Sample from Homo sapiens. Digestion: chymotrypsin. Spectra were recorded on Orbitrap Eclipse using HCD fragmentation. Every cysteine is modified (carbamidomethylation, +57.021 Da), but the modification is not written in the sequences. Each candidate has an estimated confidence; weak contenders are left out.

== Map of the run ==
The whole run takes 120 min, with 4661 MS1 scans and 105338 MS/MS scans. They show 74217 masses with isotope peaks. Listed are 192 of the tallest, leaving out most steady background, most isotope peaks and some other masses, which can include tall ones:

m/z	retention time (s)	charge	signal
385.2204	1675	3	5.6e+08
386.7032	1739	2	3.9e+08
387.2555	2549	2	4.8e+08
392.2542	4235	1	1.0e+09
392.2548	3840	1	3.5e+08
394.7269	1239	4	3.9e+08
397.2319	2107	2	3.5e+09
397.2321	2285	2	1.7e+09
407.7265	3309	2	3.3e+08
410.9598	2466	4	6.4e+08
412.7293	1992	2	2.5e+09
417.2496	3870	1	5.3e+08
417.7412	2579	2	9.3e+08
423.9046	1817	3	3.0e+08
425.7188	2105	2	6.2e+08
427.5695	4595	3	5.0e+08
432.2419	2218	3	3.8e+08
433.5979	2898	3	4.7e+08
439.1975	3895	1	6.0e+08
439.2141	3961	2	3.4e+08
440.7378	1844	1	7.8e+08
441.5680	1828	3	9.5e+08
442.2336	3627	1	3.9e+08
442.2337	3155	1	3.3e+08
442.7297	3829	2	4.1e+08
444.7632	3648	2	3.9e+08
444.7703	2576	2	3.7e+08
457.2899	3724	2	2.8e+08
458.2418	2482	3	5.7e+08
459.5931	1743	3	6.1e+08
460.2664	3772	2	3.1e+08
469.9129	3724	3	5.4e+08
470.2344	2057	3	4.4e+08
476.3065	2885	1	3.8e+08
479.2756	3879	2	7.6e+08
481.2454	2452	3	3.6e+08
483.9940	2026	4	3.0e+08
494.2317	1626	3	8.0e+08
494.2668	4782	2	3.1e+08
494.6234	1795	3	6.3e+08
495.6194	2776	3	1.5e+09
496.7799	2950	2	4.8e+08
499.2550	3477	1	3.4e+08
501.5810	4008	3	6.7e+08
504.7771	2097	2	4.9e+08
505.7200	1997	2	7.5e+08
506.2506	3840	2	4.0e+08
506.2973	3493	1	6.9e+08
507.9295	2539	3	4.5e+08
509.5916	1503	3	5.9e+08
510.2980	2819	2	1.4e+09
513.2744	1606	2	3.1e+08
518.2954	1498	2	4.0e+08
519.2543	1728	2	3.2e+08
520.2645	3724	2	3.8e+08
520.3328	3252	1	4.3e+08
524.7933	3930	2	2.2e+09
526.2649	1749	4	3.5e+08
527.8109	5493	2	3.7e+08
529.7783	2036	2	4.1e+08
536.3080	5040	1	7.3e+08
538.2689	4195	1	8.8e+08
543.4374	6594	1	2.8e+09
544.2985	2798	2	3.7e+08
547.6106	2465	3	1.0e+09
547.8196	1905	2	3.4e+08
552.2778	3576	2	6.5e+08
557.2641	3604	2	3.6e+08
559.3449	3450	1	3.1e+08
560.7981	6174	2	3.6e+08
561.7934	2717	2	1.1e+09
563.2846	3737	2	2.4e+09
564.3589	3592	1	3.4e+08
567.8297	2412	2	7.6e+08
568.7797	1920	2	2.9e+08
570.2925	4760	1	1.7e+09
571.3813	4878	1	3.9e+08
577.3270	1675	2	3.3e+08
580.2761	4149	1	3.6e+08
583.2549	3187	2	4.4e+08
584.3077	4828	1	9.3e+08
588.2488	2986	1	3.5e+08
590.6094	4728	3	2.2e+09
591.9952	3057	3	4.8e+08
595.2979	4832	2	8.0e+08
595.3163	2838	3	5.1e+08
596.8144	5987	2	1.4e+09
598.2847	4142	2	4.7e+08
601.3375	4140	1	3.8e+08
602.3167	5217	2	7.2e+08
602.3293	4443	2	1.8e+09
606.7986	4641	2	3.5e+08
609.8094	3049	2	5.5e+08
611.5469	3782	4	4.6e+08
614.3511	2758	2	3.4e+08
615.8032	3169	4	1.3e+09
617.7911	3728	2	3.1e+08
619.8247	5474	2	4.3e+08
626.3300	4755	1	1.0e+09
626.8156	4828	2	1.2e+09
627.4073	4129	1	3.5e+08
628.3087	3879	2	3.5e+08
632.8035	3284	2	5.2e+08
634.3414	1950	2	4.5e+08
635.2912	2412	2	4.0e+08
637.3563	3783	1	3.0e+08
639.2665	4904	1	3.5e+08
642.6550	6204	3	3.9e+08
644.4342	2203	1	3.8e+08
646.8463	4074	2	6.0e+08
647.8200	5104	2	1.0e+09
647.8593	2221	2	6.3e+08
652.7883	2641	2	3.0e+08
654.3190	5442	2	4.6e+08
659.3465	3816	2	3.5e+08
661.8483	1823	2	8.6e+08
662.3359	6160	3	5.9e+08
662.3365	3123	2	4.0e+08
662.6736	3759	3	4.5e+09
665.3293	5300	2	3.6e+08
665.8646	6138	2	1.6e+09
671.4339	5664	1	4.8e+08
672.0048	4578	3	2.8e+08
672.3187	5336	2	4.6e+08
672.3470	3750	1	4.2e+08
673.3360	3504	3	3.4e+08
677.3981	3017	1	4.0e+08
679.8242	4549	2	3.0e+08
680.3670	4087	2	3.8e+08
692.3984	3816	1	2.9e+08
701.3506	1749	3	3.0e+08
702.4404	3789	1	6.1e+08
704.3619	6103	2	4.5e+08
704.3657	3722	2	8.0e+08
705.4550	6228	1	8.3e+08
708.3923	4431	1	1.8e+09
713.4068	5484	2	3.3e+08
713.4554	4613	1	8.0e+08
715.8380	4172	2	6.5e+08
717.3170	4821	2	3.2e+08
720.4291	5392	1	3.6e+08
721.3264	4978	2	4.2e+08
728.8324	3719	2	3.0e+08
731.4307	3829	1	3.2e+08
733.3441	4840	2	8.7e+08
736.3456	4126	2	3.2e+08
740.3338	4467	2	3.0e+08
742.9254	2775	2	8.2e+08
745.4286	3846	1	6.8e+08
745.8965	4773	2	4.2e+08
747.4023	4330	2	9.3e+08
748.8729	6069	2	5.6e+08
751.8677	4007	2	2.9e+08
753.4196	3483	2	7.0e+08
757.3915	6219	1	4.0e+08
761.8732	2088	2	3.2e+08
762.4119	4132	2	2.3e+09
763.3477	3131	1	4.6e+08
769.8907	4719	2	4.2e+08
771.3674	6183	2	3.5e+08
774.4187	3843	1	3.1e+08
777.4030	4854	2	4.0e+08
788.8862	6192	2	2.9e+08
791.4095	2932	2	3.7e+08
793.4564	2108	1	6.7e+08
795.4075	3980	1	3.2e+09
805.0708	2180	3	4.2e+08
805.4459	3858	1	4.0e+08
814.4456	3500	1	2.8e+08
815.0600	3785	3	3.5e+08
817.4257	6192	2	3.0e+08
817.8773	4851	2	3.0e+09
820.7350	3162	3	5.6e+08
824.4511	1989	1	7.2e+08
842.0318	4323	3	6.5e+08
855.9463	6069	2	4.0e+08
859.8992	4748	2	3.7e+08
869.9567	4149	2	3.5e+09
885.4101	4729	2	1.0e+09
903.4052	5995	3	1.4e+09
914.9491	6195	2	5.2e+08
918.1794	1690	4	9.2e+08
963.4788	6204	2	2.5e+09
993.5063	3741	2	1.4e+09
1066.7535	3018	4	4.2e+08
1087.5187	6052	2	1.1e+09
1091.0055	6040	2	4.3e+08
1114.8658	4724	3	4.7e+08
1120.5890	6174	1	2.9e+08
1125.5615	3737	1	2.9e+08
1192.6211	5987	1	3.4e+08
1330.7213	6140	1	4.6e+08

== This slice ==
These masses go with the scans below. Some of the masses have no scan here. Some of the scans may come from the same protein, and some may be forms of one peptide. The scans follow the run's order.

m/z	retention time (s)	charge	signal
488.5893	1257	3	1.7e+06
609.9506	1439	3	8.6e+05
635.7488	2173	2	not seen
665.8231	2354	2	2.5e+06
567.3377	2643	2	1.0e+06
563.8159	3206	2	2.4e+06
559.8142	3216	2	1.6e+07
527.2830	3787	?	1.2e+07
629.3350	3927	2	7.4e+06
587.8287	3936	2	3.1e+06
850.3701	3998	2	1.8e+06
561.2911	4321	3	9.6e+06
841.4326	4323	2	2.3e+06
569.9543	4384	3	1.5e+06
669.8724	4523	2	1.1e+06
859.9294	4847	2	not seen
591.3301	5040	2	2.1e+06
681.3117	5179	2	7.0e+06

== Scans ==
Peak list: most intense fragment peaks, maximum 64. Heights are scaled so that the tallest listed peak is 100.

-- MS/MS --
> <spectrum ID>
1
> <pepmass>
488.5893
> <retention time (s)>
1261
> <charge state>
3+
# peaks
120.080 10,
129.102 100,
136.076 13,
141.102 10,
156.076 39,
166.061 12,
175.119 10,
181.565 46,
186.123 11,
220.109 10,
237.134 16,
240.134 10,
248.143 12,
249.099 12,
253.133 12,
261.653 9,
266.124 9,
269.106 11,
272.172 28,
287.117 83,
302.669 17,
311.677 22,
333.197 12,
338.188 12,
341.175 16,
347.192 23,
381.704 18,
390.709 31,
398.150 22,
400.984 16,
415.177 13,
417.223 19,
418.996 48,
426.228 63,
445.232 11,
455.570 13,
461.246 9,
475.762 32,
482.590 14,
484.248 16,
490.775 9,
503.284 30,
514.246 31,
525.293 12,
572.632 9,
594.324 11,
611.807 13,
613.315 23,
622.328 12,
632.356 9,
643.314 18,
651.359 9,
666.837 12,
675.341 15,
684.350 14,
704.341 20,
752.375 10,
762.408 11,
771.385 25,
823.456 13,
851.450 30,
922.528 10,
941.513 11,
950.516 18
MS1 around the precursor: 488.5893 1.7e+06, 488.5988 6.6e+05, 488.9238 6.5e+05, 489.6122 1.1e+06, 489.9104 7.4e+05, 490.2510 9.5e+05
Identified fragments:
  287.117 y2+ +HM
  415.177 y3+ +Q
  514.246 y4+ +V
  613.315 y5+ +V
  684.350 y6+ +A
  771.385 y7+ +S
  455.570 y12+++
  237.134 b2+ +VH
  311.677 b5++ +RQT
  347.192 b6++ +A
  390.709 b7++ +S
  851.450 b8+ +A
  426.228 b8++
  950.516 b9+ +V
  475.762 b9++
  525.293 b10++ +V
  269.106 y2-H2O+
  398.150 y3-NH3+
  503.284 b4-H2O+
  302.669 b5-H2O++
  338.188 b6-H2O++
  762.408 b7-H2O+
  381.704 b7-H2O++
  417.223 b8-H2O++
  823.456 a8+
  922.528 a9+
  482.590 precursor-H2O+++
  266.124 internal QH
Putative peptide: VHRQTASAVVQHM
Conf.: 99%

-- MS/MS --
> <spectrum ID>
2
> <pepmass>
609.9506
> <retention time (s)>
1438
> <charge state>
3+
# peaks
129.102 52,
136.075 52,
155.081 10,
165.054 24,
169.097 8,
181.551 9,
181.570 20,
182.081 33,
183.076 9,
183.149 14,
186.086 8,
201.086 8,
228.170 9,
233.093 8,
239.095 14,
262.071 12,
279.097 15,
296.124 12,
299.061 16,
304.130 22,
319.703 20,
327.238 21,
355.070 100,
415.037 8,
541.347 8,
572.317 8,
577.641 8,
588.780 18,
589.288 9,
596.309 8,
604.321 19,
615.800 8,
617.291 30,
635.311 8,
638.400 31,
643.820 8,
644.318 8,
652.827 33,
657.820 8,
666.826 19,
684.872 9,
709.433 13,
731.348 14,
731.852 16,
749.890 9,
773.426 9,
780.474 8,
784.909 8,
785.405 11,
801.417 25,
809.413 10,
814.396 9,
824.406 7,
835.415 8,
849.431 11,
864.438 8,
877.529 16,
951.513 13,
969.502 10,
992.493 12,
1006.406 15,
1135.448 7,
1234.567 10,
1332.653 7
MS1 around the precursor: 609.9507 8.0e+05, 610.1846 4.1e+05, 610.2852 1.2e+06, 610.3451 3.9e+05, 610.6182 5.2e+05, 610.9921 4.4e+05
Identified fragments:
  182.081 y1+ +Y
  296.124 y2+ +N
  228.170 b2+ +KV
  327.238 b3+ +V
  588.780 b10++
  617.291 b11++ +G
  1332.653 b12+ +V
  666.826 b12++
  731.348 b13++ +E
  279.097 y2-NH3+
  657.820 b12-H2O++
  136.075 Y immonium
  731.852 b13++ iso1
Putative peptide: KVVKQCCGTDGVEANY
Conf.: 99%

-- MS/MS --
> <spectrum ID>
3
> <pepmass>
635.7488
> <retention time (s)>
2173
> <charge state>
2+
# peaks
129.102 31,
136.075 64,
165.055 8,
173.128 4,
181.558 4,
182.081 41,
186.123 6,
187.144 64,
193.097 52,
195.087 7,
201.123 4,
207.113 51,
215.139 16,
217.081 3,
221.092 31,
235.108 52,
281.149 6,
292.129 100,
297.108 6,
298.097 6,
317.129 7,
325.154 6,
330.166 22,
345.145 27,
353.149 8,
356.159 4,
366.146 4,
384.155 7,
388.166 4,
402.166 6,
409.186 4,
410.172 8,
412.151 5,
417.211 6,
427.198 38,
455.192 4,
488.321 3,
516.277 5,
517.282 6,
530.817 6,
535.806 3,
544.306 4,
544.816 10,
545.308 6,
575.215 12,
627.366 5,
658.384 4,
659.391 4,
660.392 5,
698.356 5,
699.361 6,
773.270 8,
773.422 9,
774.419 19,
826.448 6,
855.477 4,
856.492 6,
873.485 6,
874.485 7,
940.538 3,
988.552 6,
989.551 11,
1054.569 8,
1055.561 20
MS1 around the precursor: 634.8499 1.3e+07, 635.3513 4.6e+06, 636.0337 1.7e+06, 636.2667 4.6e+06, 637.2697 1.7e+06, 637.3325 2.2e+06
Identified fragments:
  182.081 y1+ +Y
  297.108 y2+ +D
  298.097 b2+ +CH
  773.270 b6+
  136.075 Y immonium
Putative peptide: CHTQMDVTDY selected as M+1
Conf.: 45%

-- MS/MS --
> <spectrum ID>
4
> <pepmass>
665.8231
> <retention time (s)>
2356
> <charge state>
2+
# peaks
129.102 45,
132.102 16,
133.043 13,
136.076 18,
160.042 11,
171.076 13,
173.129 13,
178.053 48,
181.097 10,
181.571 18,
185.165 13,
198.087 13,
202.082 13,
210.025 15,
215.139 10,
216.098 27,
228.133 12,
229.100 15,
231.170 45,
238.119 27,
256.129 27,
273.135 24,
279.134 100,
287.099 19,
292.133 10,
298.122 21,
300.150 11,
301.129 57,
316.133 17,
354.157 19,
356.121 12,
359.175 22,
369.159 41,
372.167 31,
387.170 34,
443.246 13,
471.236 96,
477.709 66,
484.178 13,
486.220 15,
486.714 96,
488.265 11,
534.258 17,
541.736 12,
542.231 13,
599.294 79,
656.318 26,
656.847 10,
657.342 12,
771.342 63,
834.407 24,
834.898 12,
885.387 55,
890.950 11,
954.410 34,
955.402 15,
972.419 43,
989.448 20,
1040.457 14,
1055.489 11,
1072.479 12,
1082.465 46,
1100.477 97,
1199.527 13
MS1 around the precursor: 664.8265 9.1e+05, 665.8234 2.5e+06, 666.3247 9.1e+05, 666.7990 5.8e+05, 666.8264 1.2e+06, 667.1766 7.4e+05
Identified fragments:
  132.102 y1+ +L
  231.170 y2+ +V
  301.129 b2+ +HY
  372.167 b3+ +A
  471.236 b4+ +V
  599.294 b5+ +Q
  656.318 b6+ +G
  771.342 b7+ +D
  885.387 b8+ +N
  972.419 b9+ +S
  486.714 b9++
  1100.477 b10+ +Q
  354.157 b3-H2O+
  954.410 b9-H2O+
  477.709 b9-H2O++
  1082.465 b10-H2O+
  541.736 b10-H2O++
  542.231 b10-NH3++
  273.135 a2+
  1072.479 a10+
  198.087 internal SQ-H2O
  202.082 internal NS
  216.098 internal SQ
  228.133 internal VQ
  287.099 internal GDN
  136.076 Y immonium
Putative peptide: HYAVQGDNSQVL
Conf.: 99%

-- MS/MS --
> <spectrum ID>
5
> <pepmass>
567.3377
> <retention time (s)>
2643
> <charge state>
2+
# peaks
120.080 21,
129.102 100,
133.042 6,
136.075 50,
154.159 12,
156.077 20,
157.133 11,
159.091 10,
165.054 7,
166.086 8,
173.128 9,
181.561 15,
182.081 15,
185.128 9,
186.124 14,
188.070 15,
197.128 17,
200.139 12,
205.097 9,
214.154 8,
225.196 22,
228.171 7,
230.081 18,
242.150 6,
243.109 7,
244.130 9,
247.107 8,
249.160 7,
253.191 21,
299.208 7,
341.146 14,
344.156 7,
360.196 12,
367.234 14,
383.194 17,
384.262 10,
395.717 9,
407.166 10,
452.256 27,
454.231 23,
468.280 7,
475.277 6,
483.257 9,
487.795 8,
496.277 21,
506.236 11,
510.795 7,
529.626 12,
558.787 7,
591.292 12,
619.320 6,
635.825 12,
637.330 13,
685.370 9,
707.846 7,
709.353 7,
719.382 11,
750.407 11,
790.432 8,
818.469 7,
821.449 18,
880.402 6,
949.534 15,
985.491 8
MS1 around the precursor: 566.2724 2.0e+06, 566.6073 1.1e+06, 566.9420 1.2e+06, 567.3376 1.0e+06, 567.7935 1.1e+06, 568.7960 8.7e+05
Identified fragments:
  483.257 y4+
  637.330 y6+ +GP
  750.407 y7+ +I
  821.449 y8+ +A
  475.277 y9++ +K
  510.795 y10++ +A
  185.128 b2+ +IA
  384.262 b4+ +KA
  452.256 b9++
  619.320 y6-H2O+
  367.234 b4-NH3+
  157.133 a2+
Putative peptide: IAKAIGPHDVL
Conf.: 99%

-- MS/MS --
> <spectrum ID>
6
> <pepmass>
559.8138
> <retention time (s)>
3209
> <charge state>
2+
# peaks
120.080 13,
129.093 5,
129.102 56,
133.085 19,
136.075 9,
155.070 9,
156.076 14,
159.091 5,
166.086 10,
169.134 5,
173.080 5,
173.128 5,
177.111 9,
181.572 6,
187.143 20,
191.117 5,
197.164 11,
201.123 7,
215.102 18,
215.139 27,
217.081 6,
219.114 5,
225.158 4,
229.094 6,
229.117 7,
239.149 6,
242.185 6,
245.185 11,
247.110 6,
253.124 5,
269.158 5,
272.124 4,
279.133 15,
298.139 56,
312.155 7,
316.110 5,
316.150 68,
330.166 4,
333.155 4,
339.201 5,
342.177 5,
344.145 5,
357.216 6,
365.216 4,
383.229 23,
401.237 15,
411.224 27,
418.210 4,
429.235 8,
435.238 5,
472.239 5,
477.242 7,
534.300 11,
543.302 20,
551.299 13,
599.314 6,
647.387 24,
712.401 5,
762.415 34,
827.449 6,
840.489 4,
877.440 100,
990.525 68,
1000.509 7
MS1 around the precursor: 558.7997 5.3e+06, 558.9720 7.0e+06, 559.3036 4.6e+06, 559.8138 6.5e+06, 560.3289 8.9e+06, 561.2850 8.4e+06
Identified fragments:
  279.133 y2+ +PY
  435.238 y3+ +R
  534.300 y4+ +V
  647.387 y5+ +L
  762.415 y6+ +D
  877.440 y7+ +D
  990.525 y8+ +L
  242.185 b2+ +KL
  357.216 b3+ +D
  472.239 b4+ +D
  840.489 b7+ +LVR
  418.210 y3-NH3+
  225.158 b2-NH3+
  339.201 b3-H2O+
  551.299 precursor-NH3++
  344.145 internal LDD
  136.075 Y immonium
Putative peptide: KLDDLVRPY
Conf.: 99%

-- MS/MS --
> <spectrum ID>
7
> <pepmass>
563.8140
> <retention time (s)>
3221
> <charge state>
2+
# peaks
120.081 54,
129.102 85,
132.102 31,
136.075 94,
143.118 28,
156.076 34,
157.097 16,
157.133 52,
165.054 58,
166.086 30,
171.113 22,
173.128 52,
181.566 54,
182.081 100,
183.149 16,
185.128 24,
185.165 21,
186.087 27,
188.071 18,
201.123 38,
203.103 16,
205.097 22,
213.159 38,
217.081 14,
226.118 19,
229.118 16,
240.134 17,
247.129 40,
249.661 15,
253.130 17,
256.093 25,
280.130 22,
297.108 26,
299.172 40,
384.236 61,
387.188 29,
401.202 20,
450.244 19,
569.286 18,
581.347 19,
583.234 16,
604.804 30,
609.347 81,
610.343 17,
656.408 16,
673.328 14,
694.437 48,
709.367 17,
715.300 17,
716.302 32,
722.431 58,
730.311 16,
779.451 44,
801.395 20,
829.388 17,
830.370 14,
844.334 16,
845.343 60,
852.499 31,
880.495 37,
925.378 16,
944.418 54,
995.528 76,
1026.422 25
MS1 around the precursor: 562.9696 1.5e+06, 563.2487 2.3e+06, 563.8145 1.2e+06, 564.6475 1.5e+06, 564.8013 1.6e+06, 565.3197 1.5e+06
Identified fragments:
  132.102 y1+ +I
  247.129 y2+ +D
  384.236 b3+ +RLN
  609.347 b5+ +PQ
  722.431 b6+ +L
  779.451 b7+ +G
  880.495 b8+ +T
  995.528 b9+ +D
  229.118 y2-H2O+
  387.188 y4-H2O+
  581.347 a5+
  694.437 a6+
  852.499 a8+
  299.172 internal QLG
Putative peptide: RLNPQLGTDI
Conf.: 99%

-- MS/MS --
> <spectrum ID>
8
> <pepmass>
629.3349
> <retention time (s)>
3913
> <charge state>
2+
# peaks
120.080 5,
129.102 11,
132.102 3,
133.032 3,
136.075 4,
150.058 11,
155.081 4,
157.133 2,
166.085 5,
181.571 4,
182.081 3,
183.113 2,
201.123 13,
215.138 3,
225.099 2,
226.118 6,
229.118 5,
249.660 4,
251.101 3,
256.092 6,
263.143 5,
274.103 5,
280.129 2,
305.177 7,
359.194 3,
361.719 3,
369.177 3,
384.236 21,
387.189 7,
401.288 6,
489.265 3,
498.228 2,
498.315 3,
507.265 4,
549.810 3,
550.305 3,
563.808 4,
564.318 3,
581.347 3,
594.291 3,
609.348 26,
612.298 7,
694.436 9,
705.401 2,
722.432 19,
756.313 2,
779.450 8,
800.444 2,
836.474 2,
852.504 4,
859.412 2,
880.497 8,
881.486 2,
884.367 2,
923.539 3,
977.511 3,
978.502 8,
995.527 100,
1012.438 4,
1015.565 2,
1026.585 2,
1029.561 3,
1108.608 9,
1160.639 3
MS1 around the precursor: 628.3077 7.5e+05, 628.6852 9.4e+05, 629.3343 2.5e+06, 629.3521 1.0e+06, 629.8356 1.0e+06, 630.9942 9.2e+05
Compared with scan 7, the neutral mass is about 131.04 Da heavier. Recurring here: scan 7's b3+, b5+, b6+, b7+, b8+ and b9+. Shifted by that mass: that scan's y1+ to 263.143 (y2+ here).
Identified fragments:
  150.058 y1+ +M
  263.143 y2+ +I
  384.236 b3+ +RLN
  609.348 b5+ +PQ
  305.177 b5++
  722.432 b6+ +L
  361.719 b6++
  779.450 b7+ +G
  880.497 b8+ +T
  995.527 b9+ +D
  1108.608 b10+ +I
  705.401 b6-NH3+
  977.511 b9-H2O+
  978.502 b9-NH3+
  489.265 b9-H2O++
  694.436 a6+
  852.504 a8+
  201.123 internal DI-CO
  226.118 internal PQ
  229.118 internal DI
  256.092 internal GTD-H2O
  274.103 internal GTD
  387.189 internal LGTD
  612.298 internal PQLGTD
Putative peptide: RLNPQLGTDIM
Conf.: 99%

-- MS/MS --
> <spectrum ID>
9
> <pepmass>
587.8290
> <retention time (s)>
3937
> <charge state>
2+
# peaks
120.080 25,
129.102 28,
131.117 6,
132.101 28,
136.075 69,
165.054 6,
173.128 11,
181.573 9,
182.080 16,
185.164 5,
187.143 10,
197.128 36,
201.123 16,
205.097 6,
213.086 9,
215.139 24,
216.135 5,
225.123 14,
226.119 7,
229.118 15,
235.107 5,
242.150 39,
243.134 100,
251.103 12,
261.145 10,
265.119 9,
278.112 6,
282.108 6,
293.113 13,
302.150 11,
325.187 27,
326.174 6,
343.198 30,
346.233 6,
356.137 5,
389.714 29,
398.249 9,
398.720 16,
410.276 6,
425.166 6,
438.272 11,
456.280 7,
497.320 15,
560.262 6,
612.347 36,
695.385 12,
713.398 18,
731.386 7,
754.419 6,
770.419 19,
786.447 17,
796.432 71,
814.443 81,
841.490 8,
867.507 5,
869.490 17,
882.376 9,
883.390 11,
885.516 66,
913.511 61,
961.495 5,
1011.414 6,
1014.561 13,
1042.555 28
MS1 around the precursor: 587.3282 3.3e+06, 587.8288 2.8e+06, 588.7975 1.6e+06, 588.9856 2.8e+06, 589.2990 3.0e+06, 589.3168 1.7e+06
Identified fragments:
  132.101 y1+ +L
  261.145 y2+ +E
  398.249 b3+ +RQL
  497.320 b4+ +V
  612.347 b5+ +D
  713.398 b6+ +T
  814.443 b7+ +T
  913.511 b8+ +V
  1042.555 b9+ +E
  243.134 y2-H2O+
  695.385 b6-H2O+
  796.432 b7-H2O+
  398.720 b7-H2O++
  786.447 a7+
  885.516 a8+
  1014.561 a9+
Putative peptide: RQLVDTTVEL selected as M+1
Conf.: 99%

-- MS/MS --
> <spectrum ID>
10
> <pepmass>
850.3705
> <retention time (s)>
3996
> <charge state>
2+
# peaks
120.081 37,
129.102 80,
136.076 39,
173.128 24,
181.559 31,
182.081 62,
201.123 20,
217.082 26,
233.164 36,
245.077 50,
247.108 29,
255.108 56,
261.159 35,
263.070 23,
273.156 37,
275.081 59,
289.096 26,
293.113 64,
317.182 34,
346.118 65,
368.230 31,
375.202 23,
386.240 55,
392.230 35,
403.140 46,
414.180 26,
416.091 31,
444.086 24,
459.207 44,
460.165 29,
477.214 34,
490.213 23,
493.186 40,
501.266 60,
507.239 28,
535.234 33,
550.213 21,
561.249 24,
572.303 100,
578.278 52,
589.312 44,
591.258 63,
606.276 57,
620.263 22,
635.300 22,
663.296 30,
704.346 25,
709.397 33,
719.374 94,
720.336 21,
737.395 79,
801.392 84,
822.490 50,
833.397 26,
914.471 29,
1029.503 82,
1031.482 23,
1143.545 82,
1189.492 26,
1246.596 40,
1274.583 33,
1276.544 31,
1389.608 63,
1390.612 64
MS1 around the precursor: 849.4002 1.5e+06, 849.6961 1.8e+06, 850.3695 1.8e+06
Identified fragments:
  182.081 y1+ +Y
  201.123 b2+ +IS
  589.312 b5+ +TMR
  801.392 b7+ +PD
  914.471 b8+ +I
  1029.503 b9+ +D
  1143.545 b10+ +N
  1274.583 b11+ +M
  1389.608 b12+ +D
  293.113 y2-H2O+
  173.128 a2+
  1246.596 a11+
  136.076 Y immonium
  1390.612 b12+ iso1
Putative peptide: ISTMRPDIDNMDEY
Conf.: 99%

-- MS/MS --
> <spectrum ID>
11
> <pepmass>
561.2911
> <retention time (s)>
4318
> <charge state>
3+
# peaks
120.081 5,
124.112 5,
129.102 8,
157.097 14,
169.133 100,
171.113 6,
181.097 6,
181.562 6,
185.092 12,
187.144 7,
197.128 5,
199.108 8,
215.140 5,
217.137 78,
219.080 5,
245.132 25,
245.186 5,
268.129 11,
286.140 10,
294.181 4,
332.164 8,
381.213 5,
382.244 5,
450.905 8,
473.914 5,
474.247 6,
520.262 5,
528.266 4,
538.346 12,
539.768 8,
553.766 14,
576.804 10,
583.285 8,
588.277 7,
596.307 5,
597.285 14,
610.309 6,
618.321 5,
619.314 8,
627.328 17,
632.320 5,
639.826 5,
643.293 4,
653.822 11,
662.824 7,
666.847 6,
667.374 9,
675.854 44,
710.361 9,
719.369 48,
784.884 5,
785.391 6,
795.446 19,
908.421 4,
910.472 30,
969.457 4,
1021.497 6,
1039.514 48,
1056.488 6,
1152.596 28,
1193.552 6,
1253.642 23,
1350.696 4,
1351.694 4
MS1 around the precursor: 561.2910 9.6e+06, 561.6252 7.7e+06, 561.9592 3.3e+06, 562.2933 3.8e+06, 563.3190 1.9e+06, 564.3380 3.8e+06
Identified fragments:
  245.186 y2+ +LL
  382.244 y3+ +H
  538.346 y4+ +R
  795.446 y6+ +QE
  910.472 y7+ +D
  1039.514 y8+ +E
  520.262 y8++
  1152.596 y9+ +L
  576.804 y9++
  1253.642 y10+ +T
  627.328 y10++
  1350.696 y11+ +P
  675.854 y11++
  450.905 y11+++
  719.369 y12++ +S
  784.884 y13++ +M
  245.132 b2+ +LM
  332.164 b3+ +S
  1021.497 y8-H2O+
  618.321 y10-H2O++
  666.847 y11-H2O++
  710.361 y12-H2O++
  217.137 a2+
  157.097 internal SP-CO
  171.113 internal PT-CO
  181.097 internal PT-H2O
  185.092 internal SP
  187.144 internal TL-CO
  197.128 internal TL-H2O
  199.108 internal PT
  215.140 internal TL
  219.080 internal MS
  268.129 internal SPT-H2O
  286.140 internal SPT
  785.391 y13++ iso1
  1351.694 y11+ iso1
Putative peptide: LMSPTLEDQERHLL
Conf.: 99%

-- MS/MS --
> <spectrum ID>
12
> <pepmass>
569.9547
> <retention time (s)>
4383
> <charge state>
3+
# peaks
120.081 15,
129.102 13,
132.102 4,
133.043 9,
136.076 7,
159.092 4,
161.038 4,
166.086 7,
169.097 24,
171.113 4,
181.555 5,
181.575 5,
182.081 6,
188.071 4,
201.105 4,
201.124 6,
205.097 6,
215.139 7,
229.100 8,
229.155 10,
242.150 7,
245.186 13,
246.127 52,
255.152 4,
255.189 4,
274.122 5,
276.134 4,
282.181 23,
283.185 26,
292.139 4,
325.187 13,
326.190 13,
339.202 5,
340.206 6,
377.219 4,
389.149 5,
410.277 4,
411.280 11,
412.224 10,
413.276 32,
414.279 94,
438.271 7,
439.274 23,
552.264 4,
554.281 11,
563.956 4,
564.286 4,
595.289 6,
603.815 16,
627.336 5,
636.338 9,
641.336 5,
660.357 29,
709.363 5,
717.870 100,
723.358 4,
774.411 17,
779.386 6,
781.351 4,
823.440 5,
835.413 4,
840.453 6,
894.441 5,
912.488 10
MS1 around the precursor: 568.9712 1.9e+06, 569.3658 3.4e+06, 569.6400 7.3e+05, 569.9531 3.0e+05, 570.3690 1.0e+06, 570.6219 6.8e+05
Identified fragments:
  182.081 y1+ +Y
  595.289 y5+
  781.351 y7+ +AD
  894.441 y8+ +I
  554.281 y10++ +GR
  603.815 y11++ +V
  660.357 y12++ +L
  717.870 y13++ +D
  774.411 y14++ +I
  274.122 b2+ +CI
  389.149 b3+ +D
  709.363 y13-NH3++
  133.043 a1+
  246.127 a2+
  563.956 precursor-H2O+++
  564.286 precursor-NH3+++
  136.076 Y immonium
Putative peptide: CIDLVGRIADRGAEY
Conf.: 99%

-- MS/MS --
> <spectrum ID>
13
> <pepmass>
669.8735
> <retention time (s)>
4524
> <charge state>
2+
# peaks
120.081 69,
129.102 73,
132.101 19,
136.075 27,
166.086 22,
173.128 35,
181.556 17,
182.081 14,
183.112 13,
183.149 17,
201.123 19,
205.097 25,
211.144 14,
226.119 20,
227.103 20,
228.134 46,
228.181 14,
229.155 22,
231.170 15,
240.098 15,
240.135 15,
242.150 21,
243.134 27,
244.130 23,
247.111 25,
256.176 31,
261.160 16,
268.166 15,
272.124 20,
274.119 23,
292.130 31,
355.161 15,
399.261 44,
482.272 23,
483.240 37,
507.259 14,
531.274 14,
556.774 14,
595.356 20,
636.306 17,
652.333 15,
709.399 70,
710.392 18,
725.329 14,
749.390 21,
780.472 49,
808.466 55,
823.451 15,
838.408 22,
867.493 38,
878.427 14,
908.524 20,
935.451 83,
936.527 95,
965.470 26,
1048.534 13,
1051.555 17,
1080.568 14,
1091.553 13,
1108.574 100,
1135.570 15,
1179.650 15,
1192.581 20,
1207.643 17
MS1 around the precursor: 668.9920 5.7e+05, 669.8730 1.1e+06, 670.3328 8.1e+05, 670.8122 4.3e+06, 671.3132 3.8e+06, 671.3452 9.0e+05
Identified fragments:
  132.101 y1+ +L
  231.170 y2+ +V
  531.274 y5+ +QN(deam)G
  256.176 b2+ +RV
  482.272 b4+ +PE
  595.356 b5+ +L
  709.399 b6+ +N
  808.466 b7+ +V
  936.527 b8+ +Q
  1051.555 b9+ +N(deam)
  1108.574 b10+ +G
  1207.643 b11+ +V
  1091.553 b10-NH3+
  228.181 a2+
  780.472 a7+
  1179.650 a11+
  272.124 internal N(deam)GV
Putative peptide: RVPELNVQN(deam)GVL
Conf.: 99%

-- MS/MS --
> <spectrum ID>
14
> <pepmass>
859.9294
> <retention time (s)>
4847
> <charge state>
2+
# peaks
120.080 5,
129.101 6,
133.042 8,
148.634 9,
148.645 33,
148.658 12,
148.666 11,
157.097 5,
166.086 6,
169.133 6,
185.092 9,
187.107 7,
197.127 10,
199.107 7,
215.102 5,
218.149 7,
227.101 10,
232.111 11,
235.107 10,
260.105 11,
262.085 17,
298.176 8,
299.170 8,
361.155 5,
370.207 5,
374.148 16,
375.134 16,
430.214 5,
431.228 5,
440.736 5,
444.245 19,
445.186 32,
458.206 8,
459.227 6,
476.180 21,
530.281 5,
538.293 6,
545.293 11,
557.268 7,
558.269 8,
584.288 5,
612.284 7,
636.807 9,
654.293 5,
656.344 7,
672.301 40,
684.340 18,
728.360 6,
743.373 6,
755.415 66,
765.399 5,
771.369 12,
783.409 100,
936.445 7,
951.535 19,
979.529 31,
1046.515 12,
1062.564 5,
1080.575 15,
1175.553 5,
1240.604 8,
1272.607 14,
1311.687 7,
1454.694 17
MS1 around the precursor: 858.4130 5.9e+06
Identified fragments:
  166.086 y1+ +F
  936.445 y8+
  459.227 b5+
  684.340 b7+ +PQ
  783.409 b8+ +V
  440.736 b9++ +P
  979.529 b10+ +V
  1080.575 b11+ +T
  1240.604 b12+ +C
  1454.694 b14+ +VD
  743.373 y13-H2O++
  765.399 b8-H2O+
  1062.564 b11-H2O+
  656.344 a7+
  755.415 a8+
  951.535 a10+
  298.176 internal PVT
  361.155 internal VTC
  375.134 internal CVD
  458.206 internal PVTC
  476.180 internal TCVD
  672.301 internal PVTCVD
  120.080 F immonium
  133.042 C(cam) immonium
Putative peptide: GTGRSPQVPVTCVDVF
Conf.: 99%

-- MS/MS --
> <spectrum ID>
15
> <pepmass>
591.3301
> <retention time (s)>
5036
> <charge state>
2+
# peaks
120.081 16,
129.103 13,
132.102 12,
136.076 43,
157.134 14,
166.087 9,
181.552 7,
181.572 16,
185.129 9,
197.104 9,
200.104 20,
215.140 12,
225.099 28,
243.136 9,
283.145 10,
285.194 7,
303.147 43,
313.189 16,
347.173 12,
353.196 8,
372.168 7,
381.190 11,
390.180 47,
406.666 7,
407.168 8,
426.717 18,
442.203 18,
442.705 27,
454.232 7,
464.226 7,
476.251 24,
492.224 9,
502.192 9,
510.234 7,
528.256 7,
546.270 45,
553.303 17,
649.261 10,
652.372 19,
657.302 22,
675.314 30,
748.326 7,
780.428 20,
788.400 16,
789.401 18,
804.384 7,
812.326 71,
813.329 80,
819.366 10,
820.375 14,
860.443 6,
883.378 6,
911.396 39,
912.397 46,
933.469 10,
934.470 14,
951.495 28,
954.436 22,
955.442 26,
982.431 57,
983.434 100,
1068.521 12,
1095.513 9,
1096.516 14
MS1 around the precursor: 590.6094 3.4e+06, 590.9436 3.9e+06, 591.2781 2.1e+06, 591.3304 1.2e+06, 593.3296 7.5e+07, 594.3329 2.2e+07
Identified fragments:
  132.102 y1+ +L
  553.303 b5+
  652.372 b6+ +V
  780.428 b7+ +Q
  951.495 b9+ +NG
  934.470 b9-NH3+
Putative peptide: VPELNVQNGVL
Conf.: 90%

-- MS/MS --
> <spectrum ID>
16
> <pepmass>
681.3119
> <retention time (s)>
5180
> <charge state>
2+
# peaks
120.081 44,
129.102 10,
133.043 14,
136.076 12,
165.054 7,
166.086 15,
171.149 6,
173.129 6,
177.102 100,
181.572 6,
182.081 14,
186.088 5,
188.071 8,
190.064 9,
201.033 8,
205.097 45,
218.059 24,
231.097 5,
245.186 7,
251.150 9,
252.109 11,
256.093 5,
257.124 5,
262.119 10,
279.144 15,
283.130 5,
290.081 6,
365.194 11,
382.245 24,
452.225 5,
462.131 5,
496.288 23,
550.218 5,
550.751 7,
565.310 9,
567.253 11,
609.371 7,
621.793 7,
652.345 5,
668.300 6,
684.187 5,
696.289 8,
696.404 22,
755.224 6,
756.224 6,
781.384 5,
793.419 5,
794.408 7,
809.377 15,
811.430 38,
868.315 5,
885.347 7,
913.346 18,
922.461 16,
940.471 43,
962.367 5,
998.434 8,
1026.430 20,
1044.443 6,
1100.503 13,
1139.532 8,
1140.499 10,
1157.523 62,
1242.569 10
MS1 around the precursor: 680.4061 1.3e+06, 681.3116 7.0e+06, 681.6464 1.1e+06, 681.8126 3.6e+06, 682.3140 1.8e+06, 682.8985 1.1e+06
Identified fragments:
  245.186 y2+ +LL
  382.245 y3+ +H
  496.288 y4+ +N
  609.371 y5+ +L
  696.404 y6+ +S
  811.430 y7+ +D
  940.471 y8+ +E
  1100.503 y9+ +C
  550.751 y9++
  1157.523 y10+ +G
  205.097 b2+ +GF
  262.119 b3+ +G
  793.419 y7-H2O+
  794.408 y7-NH3+
  922.461 y8-H2O+
  1140.499 y10-NH3+
  962.367 b9-H2O+
  550.218 b10-H2O++
  177.102 a2+
  190.064 internal GC-CO
  218.059 internal GC
  251.150 internal HL
  252.109 internal NH
  290.081 internal CE
  365.194 internal LNH
  452.225 internal SLNH
  462.131 internal GCED
  120.081 F immonium
  133.043 C(cam) immonium
Putative peptide: GFGCEDSLNHLL
Conf.: 99%

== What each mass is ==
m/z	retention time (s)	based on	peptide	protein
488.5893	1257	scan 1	VHRQTASAVVQHM	SF3B1
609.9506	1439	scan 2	KVVKQCCGTDGVEANY	SF3B1
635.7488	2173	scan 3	CHTQMDVTDY selected as M+1 (only a guess)	PLA2G6, if the peptide is right
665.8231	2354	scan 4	HYAVQGDNSQVL	PLA2G6
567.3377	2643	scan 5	IAKAIGPHDVL	SF3B1
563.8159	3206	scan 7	RLNPQLGTDI	PLA2G6
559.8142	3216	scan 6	KLDDLVRPY	SF3B1
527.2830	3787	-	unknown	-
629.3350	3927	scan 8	RLNPQLGTDIM	PLA2G6
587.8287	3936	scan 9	RQLVDTTVEL selected as M+1	SF3B1
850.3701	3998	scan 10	ISTMRPDIDNMDEY	SF3B1
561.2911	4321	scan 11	LMSPTLEDQERHLL	SF3B1
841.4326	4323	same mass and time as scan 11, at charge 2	LMSPTLEDQERHLL	SF3B1
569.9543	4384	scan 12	CIDLVGRIADRGAEY	SF3B1
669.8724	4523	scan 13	RVPELNVQN(deam)GVL	SF3B1
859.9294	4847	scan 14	GTGRSPQVPVTCVDVF	PLA2G6
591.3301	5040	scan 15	VPELNVQNGVL	SF3B1
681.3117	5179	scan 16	GFGCEDSLNHLL	SF3B1

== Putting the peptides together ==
- Scans 1, 2, 5, 6, 9, 10, 11, 12, 13, 15 and 16: 11 peptides of Splicing factor 3B subunit 1 (SF3B1, O75533). These scans cover residues 539-552, 562-570, 610-623, 790-805, 831-840, 1035-1049, 1084-1094, 1137-1148, 1183-1195 and 1201-1212 of its 1304 residues.
- Scans 4, 7, 8 and 14: 4 peptides of 85/88 kDa calcium-independent phospholipase A2 (PLA2G6, O60733). These scans cover residues 191-202, 694-709 and 759-769 of its 806 residues. Scan 3 may belong here too.